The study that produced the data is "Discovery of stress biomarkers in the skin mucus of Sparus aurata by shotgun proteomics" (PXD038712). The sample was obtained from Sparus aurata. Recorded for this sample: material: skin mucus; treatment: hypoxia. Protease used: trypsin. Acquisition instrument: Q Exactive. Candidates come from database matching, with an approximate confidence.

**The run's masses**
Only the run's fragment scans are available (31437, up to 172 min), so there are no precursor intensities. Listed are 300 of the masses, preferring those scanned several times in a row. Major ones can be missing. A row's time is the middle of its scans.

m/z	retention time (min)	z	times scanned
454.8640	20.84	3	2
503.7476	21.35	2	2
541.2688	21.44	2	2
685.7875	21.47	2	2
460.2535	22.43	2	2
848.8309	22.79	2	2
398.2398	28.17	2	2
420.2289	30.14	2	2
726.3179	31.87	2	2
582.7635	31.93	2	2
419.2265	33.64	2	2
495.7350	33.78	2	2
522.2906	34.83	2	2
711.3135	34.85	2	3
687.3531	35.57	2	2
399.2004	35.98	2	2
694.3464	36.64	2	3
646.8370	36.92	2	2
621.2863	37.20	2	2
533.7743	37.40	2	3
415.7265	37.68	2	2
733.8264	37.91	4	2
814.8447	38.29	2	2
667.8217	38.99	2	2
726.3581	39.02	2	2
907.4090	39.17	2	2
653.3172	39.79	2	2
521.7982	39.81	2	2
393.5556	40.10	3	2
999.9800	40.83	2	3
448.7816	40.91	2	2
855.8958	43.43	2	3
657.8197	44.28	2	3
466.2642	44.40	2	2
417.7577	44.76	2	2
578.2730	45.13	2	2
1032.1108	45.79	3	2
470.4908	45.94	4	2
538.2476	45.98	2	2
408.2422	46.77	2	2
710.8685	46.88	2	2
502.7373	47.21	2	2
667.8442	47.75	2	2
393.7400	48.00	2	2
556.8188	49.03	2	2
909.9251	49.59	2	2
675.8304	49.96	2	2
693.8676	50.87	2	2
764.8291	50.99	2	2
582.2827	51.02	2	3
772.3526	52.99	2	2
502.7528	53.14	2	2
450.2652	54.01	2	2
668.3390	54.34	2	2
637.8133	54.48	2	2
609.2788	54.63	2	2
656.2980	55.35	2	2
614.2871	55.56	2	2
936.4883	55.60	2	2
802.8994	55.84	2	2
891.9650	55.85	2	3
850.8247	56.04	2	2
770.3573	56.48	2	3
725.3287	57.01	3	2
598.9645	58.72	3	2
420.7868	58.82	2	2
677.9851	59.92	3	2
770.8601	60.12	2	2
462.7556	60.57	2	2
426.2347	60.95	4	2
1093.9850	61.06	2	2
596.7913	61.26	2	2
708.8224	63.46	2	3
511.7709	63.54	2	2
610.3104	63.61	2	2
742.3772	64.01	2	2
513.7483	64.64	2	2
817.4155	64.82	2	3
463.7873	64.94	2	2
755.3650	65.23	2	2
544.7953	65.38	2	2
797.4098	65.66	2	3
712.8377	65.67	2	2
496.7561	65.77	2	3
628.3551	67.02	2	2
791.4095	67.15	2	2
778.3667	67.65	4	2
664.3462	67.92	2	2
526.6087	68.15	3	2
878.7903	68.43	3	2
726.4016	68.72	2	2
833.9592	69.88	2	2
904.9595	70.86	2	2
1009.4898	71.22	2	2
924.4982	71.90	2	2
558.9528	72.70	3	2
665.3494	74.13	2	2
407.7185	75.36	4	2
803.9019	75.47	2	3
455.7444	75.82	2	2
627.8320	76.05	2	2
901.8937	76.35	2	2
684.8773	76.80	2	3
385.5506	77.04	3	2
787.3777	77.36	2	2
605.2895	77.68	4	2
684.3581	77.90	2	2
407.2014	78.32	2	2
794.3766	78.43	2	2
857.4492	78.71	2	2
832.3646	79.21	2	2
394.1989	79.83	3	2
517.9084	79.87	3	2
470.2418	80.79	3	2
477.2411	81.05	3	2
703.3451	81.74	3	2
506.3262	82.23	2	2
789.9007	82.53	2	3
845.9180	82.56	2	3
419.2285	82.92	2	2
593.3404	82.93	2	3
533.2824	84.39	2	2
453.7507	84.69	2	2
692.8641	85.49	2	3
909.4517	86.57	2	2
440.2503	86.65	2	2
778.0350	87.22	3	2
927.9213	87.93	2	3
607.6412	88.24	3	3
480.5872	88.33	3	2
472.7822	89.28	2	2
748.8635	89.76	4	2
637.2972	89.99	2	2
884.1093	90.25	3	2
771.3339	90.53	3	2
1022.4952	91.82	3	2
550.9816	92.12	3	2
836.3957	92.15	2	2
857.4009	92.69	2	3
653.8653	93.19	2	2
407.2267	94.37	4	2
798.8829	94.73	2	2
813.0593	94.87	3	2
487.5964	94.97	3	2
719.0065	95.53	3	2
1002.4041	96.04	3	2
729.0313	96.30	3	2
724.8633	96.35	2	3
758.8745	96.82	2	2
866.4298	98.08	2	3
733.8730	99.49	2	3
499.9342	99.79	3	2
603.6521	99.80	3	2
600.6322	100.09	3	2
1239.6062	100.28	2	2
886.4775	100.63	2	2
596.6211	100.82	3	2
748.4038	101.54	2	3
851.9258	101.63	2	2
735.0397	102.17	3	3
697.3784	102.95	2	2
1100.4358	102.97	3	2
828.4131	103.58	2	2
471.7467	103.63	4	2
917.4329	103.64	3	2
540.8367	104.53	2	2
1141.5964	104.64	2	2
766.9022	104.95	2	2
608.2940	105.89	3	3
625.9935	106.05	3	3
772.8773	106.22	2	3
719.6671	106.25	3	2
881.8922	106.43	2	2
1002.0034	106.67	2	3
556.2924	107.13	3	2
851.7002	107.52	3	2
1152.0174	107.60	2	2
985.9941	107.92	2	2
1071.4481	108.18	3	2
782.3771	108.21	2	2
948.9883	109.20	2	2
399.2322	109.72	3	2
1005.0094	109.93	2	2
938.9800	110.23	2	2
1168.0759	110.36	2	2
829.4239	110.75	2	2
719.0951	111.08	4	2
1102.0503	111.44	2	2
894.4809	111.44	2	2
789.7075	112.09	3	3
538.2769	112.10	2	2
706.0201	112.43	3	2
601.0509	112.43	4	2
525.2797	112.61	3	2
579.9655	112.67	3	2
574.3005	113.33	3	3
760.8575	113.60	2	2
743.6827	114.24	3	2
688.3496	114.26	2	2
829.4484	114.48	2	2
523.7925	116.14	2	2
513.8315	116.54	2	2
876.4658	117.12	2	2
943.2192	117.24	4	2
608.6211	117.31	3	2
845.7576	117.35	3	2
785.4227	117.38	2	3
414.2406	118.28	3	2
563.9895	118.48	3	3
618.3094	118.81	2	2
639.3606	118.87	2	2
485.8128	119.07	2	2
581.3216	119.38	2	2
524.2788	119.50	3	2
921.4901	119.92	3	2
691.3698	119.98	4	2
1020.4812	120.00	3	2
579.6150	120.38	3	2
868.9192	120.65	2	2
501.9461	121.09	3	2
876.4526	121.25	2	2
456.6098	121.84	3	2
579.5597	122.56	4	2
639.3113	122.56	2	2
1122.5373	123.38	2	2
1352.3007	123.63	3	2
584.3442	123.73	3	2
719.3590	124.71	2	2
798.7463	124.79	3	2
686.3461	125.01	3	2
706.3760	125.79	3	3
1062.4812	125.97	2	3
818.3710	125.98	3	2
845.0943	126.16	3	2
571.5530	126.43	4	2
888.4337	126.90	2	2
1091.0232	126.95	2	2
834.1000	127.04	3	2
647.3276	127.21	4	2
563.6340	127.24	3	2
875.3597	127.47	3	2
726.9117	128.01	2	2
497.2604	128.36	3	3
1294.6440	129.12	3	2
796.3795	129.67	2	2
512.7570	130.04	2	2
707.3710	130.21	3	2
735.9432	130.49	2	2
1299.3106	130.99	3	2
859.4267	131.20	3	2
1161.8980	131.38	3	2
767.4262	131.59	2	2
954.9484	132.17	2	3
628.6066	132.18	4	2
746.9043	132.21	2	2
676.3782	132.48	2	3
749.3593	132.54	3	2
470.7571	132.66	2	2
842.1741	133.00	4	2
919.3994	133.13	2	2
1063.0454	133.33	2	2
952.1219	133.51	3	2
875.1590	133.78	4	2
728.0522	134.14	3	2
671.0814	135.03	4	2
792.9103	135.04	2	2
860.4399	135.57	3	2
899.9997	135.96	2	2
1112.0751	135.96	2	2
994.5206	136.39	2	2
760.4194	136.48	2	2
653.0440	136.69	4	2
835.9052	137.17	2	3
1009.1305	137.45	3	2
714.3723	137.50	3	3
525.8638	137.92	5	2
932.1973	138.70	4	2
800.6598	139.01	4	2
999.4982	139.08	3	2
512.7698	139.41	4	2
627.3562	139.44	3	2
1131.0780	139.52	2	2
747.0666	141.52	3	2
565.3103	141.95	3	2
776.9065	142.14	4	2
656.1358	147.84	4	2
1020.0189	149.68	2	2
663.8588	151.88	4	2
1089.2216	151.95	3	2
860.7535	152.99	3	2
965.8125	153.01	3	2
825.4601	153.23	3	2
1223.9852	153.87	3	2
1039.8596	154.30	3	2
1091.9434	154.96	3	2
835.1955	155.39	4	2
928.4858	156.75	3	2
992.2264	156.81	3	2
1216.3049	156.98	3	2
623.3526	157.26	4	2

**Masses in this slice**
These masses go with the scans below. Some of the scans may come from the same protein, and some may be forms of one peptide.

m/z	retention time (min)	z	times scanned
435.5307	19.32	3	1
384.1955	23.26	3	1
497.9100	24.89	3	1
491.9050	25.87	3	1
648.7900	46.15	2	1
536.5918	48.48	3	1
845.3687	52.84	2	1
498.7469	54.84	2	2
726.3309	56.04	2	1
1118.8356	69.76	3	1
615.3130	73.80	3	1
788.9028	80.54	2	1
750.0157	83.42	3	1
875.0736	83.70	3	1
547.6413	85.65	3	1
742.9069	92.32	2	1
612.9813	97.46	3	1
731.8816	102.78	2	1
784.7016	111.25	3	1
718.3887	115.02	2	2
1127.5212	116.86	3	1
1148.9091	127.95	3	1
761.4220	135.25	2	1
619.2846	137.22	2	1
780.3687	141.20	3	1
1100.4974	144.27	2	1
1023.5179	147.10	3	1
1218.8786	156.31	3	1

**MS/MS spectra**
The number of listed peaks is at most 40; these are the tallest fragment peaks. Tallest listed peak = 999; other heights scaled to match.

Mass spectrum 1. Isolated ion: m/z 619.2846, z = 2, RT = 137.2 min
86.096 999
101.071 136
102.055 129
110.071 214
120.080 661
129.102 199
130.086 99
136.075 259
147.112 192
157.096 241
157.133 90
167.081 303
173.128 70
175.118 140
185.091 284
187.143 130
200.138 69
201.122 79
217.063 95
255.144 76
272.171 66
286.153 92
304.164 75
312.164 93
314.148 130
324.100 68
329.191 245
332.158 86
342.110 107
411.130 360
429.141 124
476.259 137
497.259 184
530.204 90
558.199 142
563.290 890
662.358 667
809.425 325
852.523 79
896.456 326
Likeliest peptide: C[Pyro-carbamidomethyl]TPSFVSFGPR (confidence 75%)
Source protein: Heat shock protein 4a (HSPA4, A0A671TS23), if the peptide is right
Assignments: y1 175.118, y2 272.171, y3 329.191, y4 476.259, y5 563.290, y6 662.358, y7 809.425, y8 896.456, y9(2+) 497.259, b3 342.110, b4 429.141, y2-NH3 255.144, y3-NH3 312.164, b3-H2O 324.100, b4-H2O 411.130, b5-H2O 558.199, a2 217.063, internal PS-CO 157.096, internal PS-H2O 167.081, internal PS 185.091, internal PSF-H2O 314.148, internal PSF 332.158, imm. F 120.080

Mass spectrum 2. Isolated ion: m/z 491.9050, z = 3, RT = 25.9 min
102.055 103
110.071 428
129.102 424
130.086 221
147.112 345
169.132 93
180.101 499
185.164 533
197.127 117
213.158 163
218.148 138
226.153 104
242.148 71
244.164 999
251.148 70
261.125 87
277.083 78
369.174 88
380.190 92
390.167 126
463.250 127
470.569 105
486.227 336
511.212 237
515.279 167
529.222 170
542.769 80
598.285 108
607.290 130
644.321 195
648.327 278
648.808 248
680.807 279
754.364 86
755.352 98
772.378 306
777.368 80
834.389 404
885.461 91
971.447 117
Likeliest peptide: LM[Oxidation]ELHGEGGAGSTAK (confidence 99%)
Source protein: Small ribosomal subunit protein eS1 (RPS3A, A0A671TUS6)
Assignments: y1 147.112, y2 218.148, y5 463.250, y8 648.327, y9 777.368, y10 834.389, y11 971.447, y11(2+) 486.227, y12(2+) 542.769, y13(2+) 607.290, y14(2+) 680.807, b2 261.125, b3 390.167, y1-H2O 129.102, y1-NH3 130.086, y13-H2O(2+) 598.285, y14-CH4SO(2+) 648.808, b2-CH4SO 197.127, precursor-CH4SO(3+) 470.569, internal LH 251.148, internal M[Oxidation]E 277.083, internal ELH 380.190, imm. E 102.055, imm. H 110.071

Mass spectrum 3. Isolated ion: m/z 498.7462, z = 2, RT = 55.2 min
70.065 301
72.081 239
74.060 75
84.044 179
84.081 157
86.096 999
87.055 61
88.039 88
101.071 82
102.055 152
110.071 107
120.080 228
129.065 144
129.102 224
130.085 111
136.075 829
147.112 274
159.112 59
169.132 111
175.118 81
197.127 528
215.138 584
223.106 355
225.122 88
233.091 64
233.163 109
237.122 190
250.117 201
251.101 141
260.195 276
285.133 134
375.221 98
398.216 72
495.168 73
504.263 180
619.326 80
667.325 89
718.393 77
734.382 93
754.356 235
Likeliest peptide: EISYEDLK (confidence 99%)
Source protein: Thiosulfate sulfurtransferase like domain containing 1 (tstd1, A0A671WG43)
Assignments: y1 147.112, y2 260.195, y3 375.221, y4 504.263, y5 667.325, y6 754.356, y1-H2O 129.102, y1-NH3 130.085, b2-H2O 225.122, a1 102.055, a2 215.138, internal SY-CO 223.106, internal SY-H2O 233.091, internal SY 251.101, internal SYED 495.168, imm. E-H2O 84.044, imm. K-NH3 84.081, imm. L/I 86.096, imm. D 88.039, imm. Y 136.075

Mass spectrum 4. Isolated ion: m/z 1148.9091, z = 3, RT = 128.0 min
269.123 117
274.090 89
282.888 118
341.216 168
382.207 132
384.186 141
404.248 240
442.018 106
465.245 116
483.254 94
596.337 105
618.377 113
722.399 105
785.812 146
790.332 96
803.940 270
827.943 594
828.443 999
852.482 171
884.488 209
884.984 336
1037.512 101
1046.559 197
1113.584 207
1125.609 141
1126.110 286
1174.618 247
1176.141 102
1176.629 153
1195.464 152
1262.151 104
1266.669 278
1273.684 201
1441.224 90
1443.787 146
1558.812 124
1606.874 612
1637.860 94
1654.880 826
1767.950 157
Likeliest peptide: SLMGC[Carbamidomethyl]GTSQGDTPANTVLPNGLVQGHAYTITGVK (confidence 90%)
Source protein: Calpain-1 catalytic subunit-like (LOC115565931, A0A671WT99)
Assignments: y4 404.248, y6 618.377, y8 852.482, y10 1046.559, y11 1174.618, y12 1273.684, y14 1443.787, y14(2+) 722.399, y16 1654.880, y16(2+) 827.943, y17 1767.950, y17(2+) 884.488, y22(2+) 1125.609, y23(2+) 1176.141, y25(2+) 1262.151, b12 1195.464, y16-NH3 1637.860, internal PNG 269.123, internal LVQ 341.216, internal LPNG 382.207, internal TPAN 384.186, internal PANTV 483.254, internal PANTVL 596.337, y16(2+) 13C 828.443, y17(2+) 13C 884.984, y22(2+) 13C 1126.110

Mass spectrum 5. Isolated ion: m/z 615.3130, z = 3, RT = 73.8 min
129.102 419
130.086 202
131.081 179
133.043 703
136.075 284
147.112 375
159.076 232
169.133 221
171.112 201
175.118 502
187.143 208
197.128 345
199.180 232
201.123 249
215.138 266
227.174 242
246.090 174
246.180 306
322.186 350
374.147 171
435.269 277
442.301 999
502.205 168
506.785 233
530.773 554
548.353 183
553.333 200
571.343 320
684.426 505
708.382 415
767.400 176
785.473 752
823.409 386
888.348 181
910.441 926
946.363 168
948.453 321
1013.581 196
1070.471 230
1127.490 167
Likeliest peptide: MNQQNSQDLTLEPVVK (confidence 99%)
Source protein: Heat shock protein 4a (HSPA4, A0A671TS23)
Assignments: y1 147.112, y2 246.180, y4 442.301, y5 571.343, y6 684.426, y7 785.473, y9 1013.581, b2 246.090, b3 374.147, b4 502.205, b8 946.363, y1-H2O 129.102, y1-NH3 130.086, y5-H2O 553.333

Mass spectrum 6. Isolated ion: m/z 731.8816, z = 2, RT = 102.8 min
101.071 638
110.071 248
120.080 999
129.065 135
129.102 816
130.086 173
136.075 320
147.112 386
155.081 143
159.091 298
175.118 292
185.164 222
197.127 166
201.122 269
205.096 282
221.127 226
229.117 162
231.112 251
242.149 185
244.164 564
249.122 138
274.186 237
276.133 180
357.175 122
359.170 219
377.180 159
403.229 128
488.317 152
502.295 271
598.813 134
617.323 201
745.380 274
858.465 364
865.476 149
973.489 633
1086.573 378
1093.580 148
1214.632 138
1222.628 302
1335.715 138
Likeliest peptide: FTQLDLQDVEVR (confidence 99%)
Source protein: Structural maintenance of chromosomes protein (SMC4, A0A671UXY6)
Assignments: y1 175.118, y2 274.186, y3 403.229, y4 502.295, y5 617.323, y6 745.380, y7 858.465, y8 973.489, y9 1086.573, y10 1214.632, b2 249.122, b3 377.180, y10-H2O(2+) 598.813, b2-H2O 231.112, b3-H2O 359.170, a2 221.127, internal LD-CO 201.122, internal LD 229.117, internal QL 242.149, internal QLD 357.175, imm. Q 101.071, imm. F 120.080

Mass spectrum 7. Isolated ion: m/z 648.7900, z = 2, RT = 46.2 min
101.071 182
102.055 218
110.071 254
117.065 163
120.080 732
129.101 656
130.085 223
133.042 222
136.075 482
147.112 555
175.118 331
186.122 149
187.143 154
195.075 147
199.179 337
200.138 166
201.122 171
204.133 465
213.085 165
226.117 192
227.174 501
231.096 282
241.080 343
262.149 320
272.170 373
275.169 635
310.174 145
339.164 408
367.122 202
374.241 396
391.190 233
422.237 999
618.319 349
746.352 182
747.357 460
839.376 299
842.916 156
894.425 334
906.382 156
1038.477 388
Likeliest peptide: EEGSFENIESR (confidence 99%)
Source protein: Uncharacterized protein (A0A671YKG0)
Assignments: y1 175.118, y2 262.149, y3 391.190, y5 618.319, y6 747.357, y7 894.425, y9 1038.477, b8 906.382, b2-H2O 241.080, a1 102.055, a2 231.096, imm. F 120.080

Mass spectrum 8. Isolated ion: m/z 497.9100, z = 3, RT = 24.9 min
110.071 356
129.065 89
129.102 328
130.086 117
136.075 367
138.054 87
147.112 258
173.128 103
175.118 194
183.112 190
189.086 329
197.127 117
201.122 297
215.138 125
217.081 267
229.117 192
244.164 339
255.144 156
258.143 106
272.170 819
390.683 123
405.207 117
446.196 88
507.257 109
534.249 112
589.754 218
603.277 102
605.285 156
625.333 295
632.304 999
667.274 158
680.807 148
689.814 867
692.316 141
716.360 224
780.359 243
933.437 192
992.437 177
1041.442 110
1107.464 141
Likeliest peptide: VTIHGEYSAENGSK (confidence 90%)
Source protein: Calpain-1 catalytic subunit-like (LOC115565931, A0A671WT99)
Assignments: y1 147.112, y4 405.207, y5 534.249, y6 605.285, y7 692.316, y10 1041.442, y11(2+) 589.754, b2 201.122, y1-H2O 129.102, y1-NH3 130.086, b2-H2O 183.112, a2 173.128, imm. H 110.071, imm. Y 136.075

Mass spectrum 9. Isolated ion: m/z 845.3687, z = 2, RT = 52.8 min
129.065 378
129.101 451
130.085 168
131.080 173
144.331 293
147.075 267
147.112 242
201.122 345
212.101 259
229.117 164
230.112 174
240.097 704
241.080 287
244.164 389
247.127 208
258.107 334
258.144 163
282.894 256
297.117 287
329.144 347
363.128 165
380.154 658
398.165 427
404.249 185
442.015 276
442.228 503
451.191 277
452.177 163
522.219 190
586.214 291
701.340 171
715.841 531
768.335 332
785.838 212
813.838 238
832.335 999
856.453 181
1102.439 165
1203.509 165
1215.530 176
Likeliest peptide: EQGTAENKPPEM[Oxidation]DID (confidence 90%)
Source protein: Heat shock protein 4a (HSPA4, A0A671TS23)
Assignments: y2 247.127, y7 832.335, y10 1203.509, b2 258.107, y2-H2O 229.117, y7-CH4SO 768.335, b2-H2O 240.097, b2-NH3 241.080, b3-H2O 297.117, b4-H2O 398.165, a2 230.112, internal PPEM[Oxidation]D 586.214

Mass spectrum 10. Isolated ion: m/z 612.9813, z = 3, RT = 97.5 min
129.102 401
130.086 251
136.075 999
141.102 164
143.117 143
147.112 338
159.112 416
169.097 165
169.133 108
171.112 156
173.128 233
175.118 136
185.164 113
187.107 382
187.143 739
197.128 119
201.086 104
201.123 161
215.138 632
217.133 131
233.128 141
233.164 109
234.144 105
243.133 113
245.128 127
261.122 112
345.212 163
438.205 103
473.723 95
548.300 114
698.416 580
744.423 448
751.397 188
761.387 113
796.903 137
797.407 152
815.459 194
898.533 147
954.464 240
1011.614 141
Likeliest peptide: FPASFFSTHAPVAQTTK (confidence 90%)
Source protein: Calpain-1 catalytic subunit-like (LOC115565931, A0A671WT99)
Assignments: y1 147.112, y5 548.300, y7 744.423, y8 815.459, y14(2+) 761.387, y15(2+) 796.903, b2 245.128, y1-H2O 129.102, y1-NH3 130.086, a2 217.133, y15(2+) 13C 797.407

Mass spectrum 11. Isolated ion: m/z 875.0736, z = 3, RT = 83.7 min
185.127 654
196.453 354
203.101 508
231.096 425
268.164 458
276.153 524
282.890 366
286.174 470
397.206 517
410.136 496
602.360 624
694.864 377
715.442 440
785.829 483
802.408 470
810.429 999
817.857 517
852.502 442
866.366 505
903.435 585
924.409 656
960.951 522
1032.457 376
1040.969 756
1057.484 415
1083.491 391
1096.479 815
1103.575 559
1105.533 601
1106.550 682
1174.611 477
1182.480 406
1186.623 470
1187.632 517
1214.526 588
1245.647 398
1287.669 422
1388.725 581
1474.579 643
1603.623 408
Likeliest peptide: ALTEQC[Carbamidomethyl]DSDSQTTGYNHINSLIR (confidence 99%)
Source protein: Integrator complex subunit 8 (INTS8, A0A671YS13)
Assignments: y5 602.360, y6 715.442, y7 852.502, y10 1186.623, y11 1287.669, y12 1388.725, y12(2+) 694.864, y14(2+) 802.408, y16(2+) 903.435, y17(2+) 960.951, y18(2+) 1040.969, b2 185.127, b3 286.174, y18-NH3(2+) 1032.457, y19-NH3(2+) 1096.479, b3-H2O 268.164, b4-H2O 397.206, internal TT 203.101, internal TE 231.096, y10 13C 1187.632

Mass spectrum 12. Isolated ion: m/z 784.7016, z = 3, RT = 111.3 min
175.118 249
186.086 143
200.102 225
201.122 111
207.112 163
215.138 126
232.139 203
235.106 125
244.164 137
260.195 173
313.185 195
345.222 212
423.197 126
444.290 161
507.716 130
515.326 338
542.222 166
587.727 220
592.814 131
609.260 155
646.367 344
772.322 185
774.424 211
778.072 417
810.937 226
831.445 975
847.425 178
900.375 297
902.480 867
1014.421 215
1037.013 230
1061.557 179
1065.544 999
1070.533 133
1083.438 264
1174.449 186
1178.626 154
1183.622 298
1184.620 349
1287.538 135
Likeliest peptide: VDHAGEYGANC[Carbamidomethyl]IYAGQMAVLGR (confidence 99%)
Source protein: 5-demethoxyubiquinone hydroxylase, mitochondrial (COQ7, A0A2D1CH66)
Assignments: y1 175.118, y2 232.139, y3 345.222, y4 444.290, y5 515.326, y6 646.367, y7 774.424, y8 831.445, y9 902.480, y10 1065.544, y11 1178.626, b4 423.197, b6 609.260, b7 772.322, b9 900.375, b10 1014.421, b10(2+) 507.716, b11 1174.449, b11(2+) 587.727, b12 1287.538, internal AN 186.086, internal YA-CO 207.112, internal YA 235.106

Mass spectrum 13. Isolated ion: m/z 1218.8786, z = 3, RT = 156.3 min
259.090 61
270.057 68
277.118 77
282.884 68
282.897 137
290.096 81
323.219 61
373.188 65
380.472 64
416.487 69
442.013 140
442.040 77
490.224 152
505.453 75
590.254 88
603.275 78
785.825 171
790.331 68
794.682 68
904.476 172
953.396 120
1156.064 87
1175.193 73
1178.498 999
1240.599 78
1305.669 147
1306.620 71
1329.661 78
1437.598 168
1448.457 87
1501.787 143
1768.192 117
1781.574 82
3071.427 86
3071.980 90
Likeliest peptide: FGSSEIYNIVEAFEEVSDSLC[Carbamidomethyl]VPQYNADGEER at M+1 (confidence 55%); or FGSSEIYN[Deamidated]IVEAFEEVSDSLC[Carbamidomethyl]VPQYNADGEER (confidence 5%)
The 1 Da shift has two readings: isotope or deamidation.
Source protein: Acetoacetyl-CoA synthetase (AACS, A0A671VLG2), if the peptide is right
Assignments (best match): y4 490.224, y7 790.331, y8 953.396, y10 1178.498, y12 1437.598, b6-H2O 603.275, internal SDS 290.096, internal LC[Carbamidomethyl]V 373.188

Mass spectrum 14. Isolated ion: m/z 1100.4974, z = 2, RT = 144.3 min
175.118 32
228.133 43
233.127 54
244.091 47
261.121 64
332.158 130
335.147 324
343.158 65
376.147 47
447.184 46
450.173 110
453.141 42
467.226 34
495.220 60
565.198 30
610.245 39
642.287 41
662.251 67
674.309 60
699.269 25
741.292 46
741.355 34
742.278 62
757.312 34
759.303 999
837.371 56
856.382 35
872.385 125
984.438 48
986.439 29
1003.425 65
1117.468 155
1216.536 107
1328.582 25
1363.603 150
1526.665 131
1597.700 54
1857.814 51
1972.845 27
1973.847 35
Likeliest peptide: VQDPYAYFVNMLPPDDC[Carbamidomethyl]R (confidence 99%)
Source protein: Cofilin 1 (CFL1, A0A671TTS1)
Assignments: y1 175.118, y2 335.147, y3 450.173, y4 565.198, y5 662.251, y6 759.303, y7 872.385, y8 1003.425, y9 1117.468, y10 1216.536, y11 1363.603, y12 1526.665, y13 1597.700, y15 1857.814, y16 1972.845, b2 228.133, b3 343.158, b6 674.309, b7 837.371, b8 984.438, b11 1328.582, y6-H2O 741.292, y6-NH3 742.278, internal PY-CO 233.127, internal QD 244.091, internal PY 261.121, internal PYA 332.158, internal DPY 376.147, internal DPYA 447.184, internal PYAY 495.220, internal PYAYF 642.287, internal PYAYFV 741.355, y16 13C 1973.847

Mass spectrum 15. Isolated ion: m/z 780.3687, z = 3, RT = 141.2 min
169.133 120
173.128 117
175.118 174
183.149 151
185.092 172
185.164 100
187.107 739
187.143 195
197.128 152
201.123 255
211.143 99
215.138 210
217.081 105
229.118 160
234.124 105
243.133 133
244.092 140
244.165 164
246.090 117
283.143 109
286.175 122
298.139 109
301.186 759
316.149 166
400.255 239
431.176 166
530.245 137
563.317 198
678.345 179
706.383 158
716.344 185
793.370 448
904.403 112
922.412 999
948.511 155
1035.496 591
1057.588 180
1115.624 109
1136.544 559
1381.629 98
Likeliest peptide: SVVDSLDIENMTIEDDYVGPK (confidence 99%)
Source protein: Serine/threonine-protein phosphatase (PPP5C, A0A671WSR5)
Assignments: y2 244.165, y3 301.186, y4 400.255, y5 563.317, y6 678.345, y7 793.370, y8 922.412, y9 1035.496, y10 1136.544, y12 1381.629, b2 187.107, b3 286.175, b7 716.344, y8-H2O 904.403, internal SL-CO 173.128, internal TI-CO 187.143, internal TI-H2O 197.128, internal SL 201.123, internal TI 215.138, internal LD 229.118, internal IE 243.133, internal EN 244.092, internal NM 246.090, internal DSL-H2O 298.139, internal DSL 316.149, internal DSLD 431.176

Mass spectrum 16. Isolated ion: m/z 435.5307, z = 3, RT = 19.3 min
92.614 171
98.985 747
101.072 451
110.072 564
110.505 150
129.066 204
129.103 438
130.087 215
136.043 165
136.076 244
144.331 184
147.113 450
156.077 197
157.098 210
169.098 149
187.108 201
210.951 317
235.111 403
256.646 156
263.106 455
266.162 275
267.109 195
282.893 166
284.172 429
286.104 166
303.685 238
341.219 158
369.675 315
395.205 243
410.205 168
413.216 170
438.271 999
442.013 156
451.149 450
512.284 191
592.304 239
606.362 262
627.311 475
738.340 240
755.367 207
Likeliest peptide: M[Oxidation]TSDVQDVEHK (confidence 99%)
Source protein: Calpain-1 catalytic subunit-like (LOC115565931, A0A671WT99)
Assignments: y1 147.113, y2 284.172, y3 413.216, y4 512.284, y4(2+) 256.646, y5 627.311, y6 755.367, b4 451.149, y1-H2O 129.103, y1-NH3 130.087, y2-H2O 266.162, y3-H2O 395.205, y6-NH3 738.340, y6-NH3(2+) 369.675, imm. Q 101.072, imm. H 110.072

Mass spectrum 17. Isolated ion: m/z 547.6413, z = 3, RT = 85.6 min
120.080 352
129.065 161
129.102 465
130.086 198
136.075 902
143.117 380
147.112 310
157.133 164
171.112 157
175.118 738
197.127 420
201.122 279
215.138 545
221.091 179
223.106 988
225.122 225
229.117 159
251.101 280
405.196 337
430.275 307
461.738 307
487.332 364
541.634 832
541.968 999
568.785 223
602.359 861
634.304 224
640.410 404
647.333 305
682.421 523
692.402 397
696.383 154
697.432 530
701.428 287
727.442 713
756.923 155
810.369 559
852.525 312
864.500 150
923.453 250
Likeliest peptide: QEALRNDLVDALKR (confidence 90%)
Source protein: F-actin-capping protein subunit beta (CAPZB, A0A671TJJ0)
Assignments: y1 175.118, y4 487.332, y5 602.359, y6 701.428, y12(2+) 692.402, y13(2+) 756.923, b7-NH3 810.369, b7-H2O(2+) 405.196, b8-NH3 923.453, b8-H2O(2+) 461.738, b10-H2O(2+) 568.785, precursor-H2O(3+) 541.634, precursor-H2O(3+) 13C 541.968

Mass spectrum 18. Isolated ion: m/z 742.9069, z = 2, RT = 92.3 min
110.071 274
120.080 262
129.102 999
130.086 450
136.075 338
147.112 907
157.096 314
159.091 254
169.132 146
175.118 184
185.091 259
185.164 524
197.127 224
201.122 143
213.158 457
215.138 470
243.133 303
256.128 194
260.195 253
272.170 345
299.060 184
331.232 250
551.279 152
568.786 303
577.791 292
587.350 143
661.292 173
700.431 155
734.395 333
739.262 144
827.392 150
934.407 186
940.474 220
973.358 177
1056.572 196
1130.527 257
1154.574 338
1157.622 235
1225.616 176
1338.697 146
Likeliest peptide: QEALRNDLVDALK (confidence 90%)
Source protein: F-actin-capping protein subunit beta (CAPZB, A0A671TJJ0)
Assignments: y1 147.112, y2 260.195, y3 331.232, b7 827.392, b8 940.474, b10 1154.574, b10(2+) 577.791, b11 1225.616, b12 1338.697, y1-H2O 129.102, y1-NH3 130.086, b10-H2O(2+) 568.786, precursor-NH3(2+) 734.395

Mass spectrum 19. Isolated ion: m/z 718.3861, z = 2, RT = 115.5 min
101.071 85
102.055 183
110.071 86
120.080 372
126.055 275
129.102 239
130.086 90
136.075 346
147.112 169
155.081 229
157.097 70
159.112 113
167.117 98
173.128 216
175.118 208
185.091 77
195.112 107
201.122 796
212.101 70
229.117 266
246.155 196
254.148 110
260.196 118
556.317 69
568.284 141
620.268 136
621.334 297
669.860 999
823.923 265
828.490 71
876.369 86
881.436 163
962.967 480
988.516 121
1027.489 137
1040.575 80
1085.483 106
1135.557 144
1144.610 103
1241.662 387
Likeliest peptide: PPPGVC[Carbamidomethyl]LNILEAR (confidence 90%)
Source protein: Calpain-1 catalytic subunit-like (LOC115565931, A0A671WT99)
Assignments: y1 175.118, y2 246.155, y7 828.490, y8 988.516, y10 1144.610, y11 1241.662, y11(2+) 621.334, y12(2+) 669.860, b2 195.112, a2 167.117, internal PGV 254.148, imm. E 102.055

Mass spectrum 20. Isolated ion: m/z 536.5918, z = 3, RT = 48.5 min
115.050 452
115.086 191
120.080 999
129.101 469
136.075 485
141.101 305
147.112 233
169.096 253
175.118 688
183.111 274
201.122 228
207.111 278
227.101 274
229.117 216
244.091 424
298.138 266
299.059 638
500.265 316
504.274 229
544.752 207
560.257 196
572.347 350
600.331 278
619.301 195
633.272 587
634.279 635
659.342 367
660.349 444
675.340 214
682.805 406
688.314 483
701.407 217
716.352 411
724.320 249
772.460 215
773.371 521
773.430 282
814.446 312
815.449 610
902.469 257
Likeliest peptide: RGVSC[Carbamidomethyl]QFGPDVTER (confidence 99%)
Source protein: Serine/threonine-protein phosphatase (PPP5C, A0A671WSR5)
Assignments: y1 175.118, y4 504.274, y5 619.301, y6 716.352, y7 773.371, b5 560.257, b6 688.314, imm. F 120.080

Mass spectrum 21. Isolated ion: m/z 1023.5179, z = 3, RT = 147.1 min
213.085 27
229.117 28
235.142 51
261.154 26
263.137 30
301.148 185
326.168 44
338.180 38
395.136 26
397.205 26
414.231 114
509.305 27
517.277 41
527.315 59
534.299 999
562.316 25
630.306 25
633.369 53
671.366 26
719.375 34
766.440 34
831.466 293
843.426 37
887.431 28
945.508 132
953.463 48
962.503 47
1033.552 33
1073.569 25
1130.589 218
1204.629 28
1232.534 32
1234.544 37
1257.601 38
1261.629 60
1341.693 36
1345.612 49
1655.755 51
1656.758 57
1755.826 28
Likeliest peptide: SNVLLGSISGGTDIVSC[Carbamidomethyl]FMGQNPTVPVYR (confidence 90%)
Source protein: Acetoacetyl-CoA synthetase (AACS, A0A671VLG2)
Assignments: y2 338.180, y4 534.299, y5 633.369, y7 831.466, y8 945.508, y9 1073.569, y10 1130.589, y11 1261.629, y14 1655.755, b3 301.148, b4 414.231, b5 527.315, b7 671.366, y4-NH3 517.277, b4-NH3 397.205, b5-H2O 509.305, b8-H2O 766.440, internal DI 229.117, internal VY-CO 235.142, internal VY 263.137, internal SC[Carbamidomethyl]F 395.136, y14 13C 1656.758

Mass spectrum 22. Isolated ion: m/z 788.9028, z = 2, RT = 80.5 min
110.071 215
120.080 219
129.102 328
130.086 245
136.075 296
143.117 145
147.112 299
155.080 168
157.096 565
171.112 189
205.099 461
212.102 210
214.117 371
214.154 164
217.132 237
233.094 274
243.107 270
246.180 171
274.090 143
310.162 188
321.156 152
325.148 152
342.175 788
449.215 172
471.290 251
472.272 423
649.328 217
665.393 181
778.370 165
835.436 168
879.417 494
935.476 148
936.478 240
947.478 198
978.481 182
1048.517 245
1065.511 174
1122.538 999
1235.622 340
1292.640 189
Likeliest peptide: GLNPFTSSSTNPNLK (confidence 90%)
Source protein: Uncharacterized protein (A0A671Y3M7)
Assignments: y1 147.112, y4 471.290, y9 947.478, y10 1048.517, y12 1292.640, b2 171.112, y1-H2O 129.102, y1-NH3 130.086, a2 143.117, imm. F 120.080

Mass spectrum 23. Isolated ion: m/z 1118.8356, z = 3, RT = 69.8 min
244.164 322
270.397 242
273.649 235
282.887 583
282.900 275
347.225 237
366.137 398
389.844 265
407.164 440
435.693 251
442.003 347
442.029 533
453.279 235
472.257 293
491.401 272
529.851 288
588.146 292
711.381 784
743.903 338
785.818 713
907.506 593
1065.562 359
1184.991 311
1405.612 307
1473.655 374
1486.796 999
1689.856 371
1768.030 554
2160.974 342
Likeliest peptide: AQDSTHTPTTNNIQNMNSC[Carbamidomethyl]SSSAPVPAAPMPK (confidence 60%)
Source protein: Multivesicular body subunit 12Ba (MVB12B, A0A671XKK9), if the peptide is right
Assignments: y2 244.164, y4 472.257, y7 711.381, y9 907.506, y11 1065.562

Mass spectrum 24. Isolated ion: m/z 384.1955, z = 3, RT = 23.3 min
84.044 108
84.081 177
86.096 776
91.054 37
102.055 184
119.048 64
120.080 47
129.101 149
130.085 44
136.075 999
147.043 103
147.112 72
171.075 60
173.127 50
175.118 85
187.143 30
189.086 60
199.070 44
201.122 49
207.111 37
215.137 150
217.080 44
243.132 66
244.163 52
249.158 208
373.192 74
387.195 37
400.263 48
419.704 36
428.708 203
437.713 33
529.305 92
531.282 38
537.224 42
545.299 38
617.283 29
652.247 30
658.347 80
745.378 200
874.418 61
Likeliest peptide: YLESEERPK (confidence 99%)
Source protein: Heat shock protein 4a (HSPA4, A0A671TS23)
Assignments: y1 147.112, y2 244.163, y3 400.263, y4 529.305, y5 658.347, y6 745.378, y6(2+) 373.192, y7 874.418, y7(2+) 437.713, y1-H2O 129.101, y1-NH3 130.085, y7-H2O(2+) 428.708, a2 249.158, internal ES-CO 189.086, internal ES-H2O 199.070, internal LE-CO 215.137, internal ES 217.080, internal LE 243.132, imm. E-H2O 84.044, imm. K-NH3 84.081, imm. L/I 86.096, imm. E 102.055, imm. Y 136.075

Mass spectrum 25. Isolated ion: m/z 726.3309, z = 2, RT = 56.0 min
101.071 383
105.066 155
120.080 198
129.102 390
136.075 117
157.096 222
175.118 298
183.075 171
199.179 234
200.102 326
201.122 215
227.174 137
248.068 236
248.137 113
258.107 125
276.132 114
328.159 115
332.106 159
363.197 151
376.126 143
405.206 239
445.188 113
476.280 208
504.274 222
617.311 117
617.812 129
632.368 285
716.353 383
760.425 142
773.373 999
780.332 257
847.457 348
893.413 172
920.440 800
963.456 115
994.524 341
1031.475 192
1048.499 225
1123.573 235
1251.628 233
Relative to scan 20, this peptide measures about 156.11 Da lighter. Recurring here: that scan's y1, y4, y6 and y7.
Likeliest peptide: GVSC[Carbamidomethyl]QFGPDVTER (confidence 99%)
Source protein: Serine/threonine-protein phosphatase (PPP5C, A0A671WSR5)
Assignments: y1 175.118, y3 405.206, y4 504.274, y6 716.353, y7 773.373, y8 920.440, y9 1048.499, b2 157.096, y9-NH3 1031.475, a2 129.102, internal VT 201.122, internal SC[Carbamidomethyl] 248.068, internal QF-CO 248.137, internal QF 276.132, internal SC[Carbamidomethyl]Q 376.126, internal DVTE 445.188, imm. Q 101.071, imm. F 120.080
Probable co-eluting peptide: AQQEFSQGVLTSR, charge 2, m/z 725.87; its peaks: b2 200.102, b3 328.159, y3 363.197, y4 476.280, y6 632.368, y7 760.425, y8 847.457, y9 994.524, y10 1123.573, y11 1251.628

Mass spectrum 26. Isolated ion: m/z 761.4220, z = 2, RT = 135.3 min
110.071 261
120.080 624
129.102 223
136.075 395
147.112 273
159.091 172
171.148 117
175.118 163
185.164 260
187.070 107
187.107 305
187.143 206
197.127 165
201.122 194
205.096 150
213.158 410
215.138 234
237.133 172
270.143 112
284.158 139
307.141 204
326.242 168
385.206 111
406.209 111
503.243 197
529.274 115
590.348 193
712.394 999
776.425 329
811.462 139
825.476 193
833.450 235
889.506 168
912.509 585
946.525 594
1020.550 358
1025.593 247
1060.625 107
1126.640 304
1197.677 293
Likeliest peptide: LTSTVMLWLQTTK (confidence 99%)
Source protein: F-actin-capping protein subunit beta (CAPZB, A0A671TJJ0)
Assignments: y1 147.112, y5 590.348, y6 776.425, y7 889.506, y8 1020.550, b2 215.138, y1-H2O 129.102, b2-H2O 197.127, b3-H2O 284.158, b4-H2O 385.206, a2 187.143, internal WLQT 529.274, imm. W 159.091
Probable co-eluting peptide: VLLATLSIPITPER, charge 2, m/z 761.96; its peaks: y1 175.118, b2 213.158, b3 326.242, y6 712.394, y7 825.476, y8 912.509, y9 1025.593, y10 1126.640, y11 1197.677

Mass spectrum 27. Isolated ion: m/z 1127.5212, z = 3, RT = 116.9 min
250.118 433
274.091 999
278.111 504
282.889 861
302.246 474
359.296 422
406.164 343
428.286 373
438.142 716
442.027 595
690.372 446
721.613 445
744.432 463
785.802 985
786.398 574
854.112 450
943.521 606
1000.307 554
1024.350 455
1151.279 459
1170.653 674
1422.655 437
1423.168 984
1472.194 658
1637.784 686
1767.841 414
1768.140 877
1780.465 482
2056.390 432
Likeliest peptide: NYC[Carbamidomethyl]VSC[Carbamidomethyl]QELDSDVDKDNPALNAQAALSQVR (confidence 60%)
Source protein: Zinc ribbon domain containing 2 (ZNRD2, A0A671VIZ6), if the peptide is right
Assignments: y7 744.432, y9 943.521, y11 1170.653, y26(2+) 1422.655, y27(2+) 1472.194, b2 278.111, b3 438.142, b8-NH3 1024.350, a2 250.118, y26(2+) 13C 1423.168

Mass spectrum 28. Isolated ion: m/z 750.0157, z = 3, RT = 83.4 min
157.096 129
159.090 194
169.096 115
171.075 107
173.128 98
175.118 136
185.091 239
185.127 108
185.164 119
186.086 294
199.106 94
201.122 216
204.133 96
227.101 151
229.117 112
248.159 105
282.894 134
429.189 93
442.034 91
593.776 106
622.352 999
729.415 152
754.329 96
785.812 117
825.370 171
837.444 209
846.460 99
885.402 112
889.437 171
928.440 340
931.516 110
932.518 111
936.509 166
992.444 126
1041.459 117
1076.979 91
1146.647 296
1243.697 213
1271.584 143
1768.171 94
Likeliest peptide: SPWSNKYEPPIEDGAM[Oxidation]PSAR (confidence 60%)
Source protein: F-actin-capping protein subunit beta (CAPZB, A0A671TJJ0), if the peptide is right
Assignments: y1 175.118, b2 185.091, b8 992.444, b10(2+) 593.776, y9-CH4SO 885.402, a2 157.096, imm. W 159.090
Probable co-eluting peptide: GQAPPLVTTNFQVK, charge 2, m/z 750.41; its peaks: b2 186.086, y7 837.444, y8 936.509, y10 1146.647, y11 1243.697

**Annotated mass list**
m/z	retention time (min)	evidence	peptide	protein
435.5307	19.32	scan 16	M[Oxidation]TSDVQDVEHK	Calpain-1 catalytic subunit-like (A0A671WT99)
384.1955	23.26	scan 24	YLESEERPK	HSPA4
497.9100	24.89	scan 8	VTIHGEYSAENGSK	Calpain-1 catalytic subunit-like (A0A671WT99)
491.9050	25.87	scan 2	LM[Oxidation]ELHGEGGAGSTAK	RPS3A
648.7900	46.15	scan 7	EEGSFENIESR	Uncharacterized protein (A0A671YKG0)
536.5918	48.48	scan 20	RGVSC[Carbamidomethyl]QFGPDVTER	PPP5C
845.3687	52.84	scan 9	EQGTAENKPPEM[Oxidation]DID	HSPA4
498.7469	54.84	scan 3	EISYEDLK	tstd1
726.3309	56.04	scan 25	GVSC[Carbamidomethyl]QFGPDVTER	PPP5C
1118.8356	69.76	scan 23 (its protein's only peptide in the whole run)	AQDSTHTPTTNNIQNMNSC[Carbamidomethyl]SSSAPVPAAPMPK (uncertain)	MVB12B, if the peptide is right (rests on one peptide)
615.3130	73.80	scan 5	MNQQNSQDLTLEPVVK	HSPA4
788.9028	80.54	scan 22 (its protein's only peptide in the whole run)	GLNPFTSSSTNPNLK	Uncharacterized protein (A0A671Y3M7) (rests on one peptide)
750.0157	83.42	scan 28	SPWSNKYEPPIEDGAM[Oxidation]PSAR (uncertain)	CAPZB, if the peptide is right
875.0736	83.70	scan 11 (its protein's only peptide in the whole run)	ALTEQC[Carbamidomethyl]DSDSQTTGYNHINSLIR	INTS8 (rests on one peptide)
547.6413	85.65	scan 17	QEALRNDLVDALKR	CAPZB
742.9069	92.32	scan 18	QEALRNDLVDALK	CAPZB
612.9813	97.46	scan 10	FPASFFSTHAPVAQTTK	Calpain-1 catalytic subunit-like (A0A671WT99)
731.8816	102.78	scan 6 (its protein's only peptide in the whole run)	FTQLDLQDVEVR	SMC4 (rests on one peptide)
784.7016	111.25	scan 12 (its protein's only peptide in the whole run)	VDHAGEYGANC[Carbamidomethyl]IYAGQMAVLGR	COQ7 (rests on one peptide)
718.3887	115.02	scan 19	PPPGVC[Carbamidomethyl]LNILEAR	Calpain-1 catalytic subunit-like (A0A671WT99)
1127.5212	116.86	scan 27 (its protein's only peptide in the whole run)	NYC[Carbamidomethyl]VSC[Carbamidomethyl]QELDSDVDKDNPALNAQAALSQVR (uncertain)	ZNRD2, if the peptide is right (rests on one peptide)
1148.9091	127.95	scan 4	SLMGC[Carbamidomethyl]GTSQGDTPANTVLPNGLVQGHAYTITGVK	Calpain-1 catalytic subunit-like (A0A671WT99)
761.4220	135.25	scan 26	LTSTVMLWLQTTK	CAPZB
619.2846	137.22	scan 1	C[Pyro-carbamidomethyl]TPSFVSFGPR (uncertain)	HSPA4, if the peptide is right
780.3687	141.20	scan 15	SVVDSLDIENMTIEDDYVGPK	PPP5C
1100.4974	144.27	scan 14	VQDPYAYFVNMLPPDDC[Carbamidomethyl]R	CFL1
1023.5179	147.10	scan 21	SNVLLGSISGGTDIVSC[Carbamidomethyl]FMGQNPTVPVYR	AACS
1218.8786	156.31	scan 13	FGSSEIYNIVEAFEEVSDSLC[Carbamidomethyl]VPQYNADGEER at M+1 (uncertain)	AACS, if the peptide is right

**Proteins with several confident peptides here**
- Scans 4, 8, 10, 16 and 19: 5 peptides of Calpain-1 catalytic subunit-like (LOC115565931, A0A671WT99). These scans cover residues 2-14, 236-269, 388-401, 442-458 and 520-530 of its 694 residues.
- Scans 5, 9 and 24: 3 peptides of Heat shock protein 4a (HSPA4, A0A671TS23). These scans cover residues 687-695, 747-762 and 823-837 of its 837 residues. Scan 1 may belong here too.
- Scans 15, 20 and 25: 3 peptides of Serine/threonine-protein phosphatase (PPP5C, A0A671WSR5). These scans cover residues 152-172 and 392-405 of its 491 residues.
- Scans 17, 18 and 26: 3 peptides of F-actin-capping protein subunit beta (CAPZB, A0A671TJJ0). These scans cover residues 177-189 and 263-276 of its 280 residues. Scan 28 may belong here too.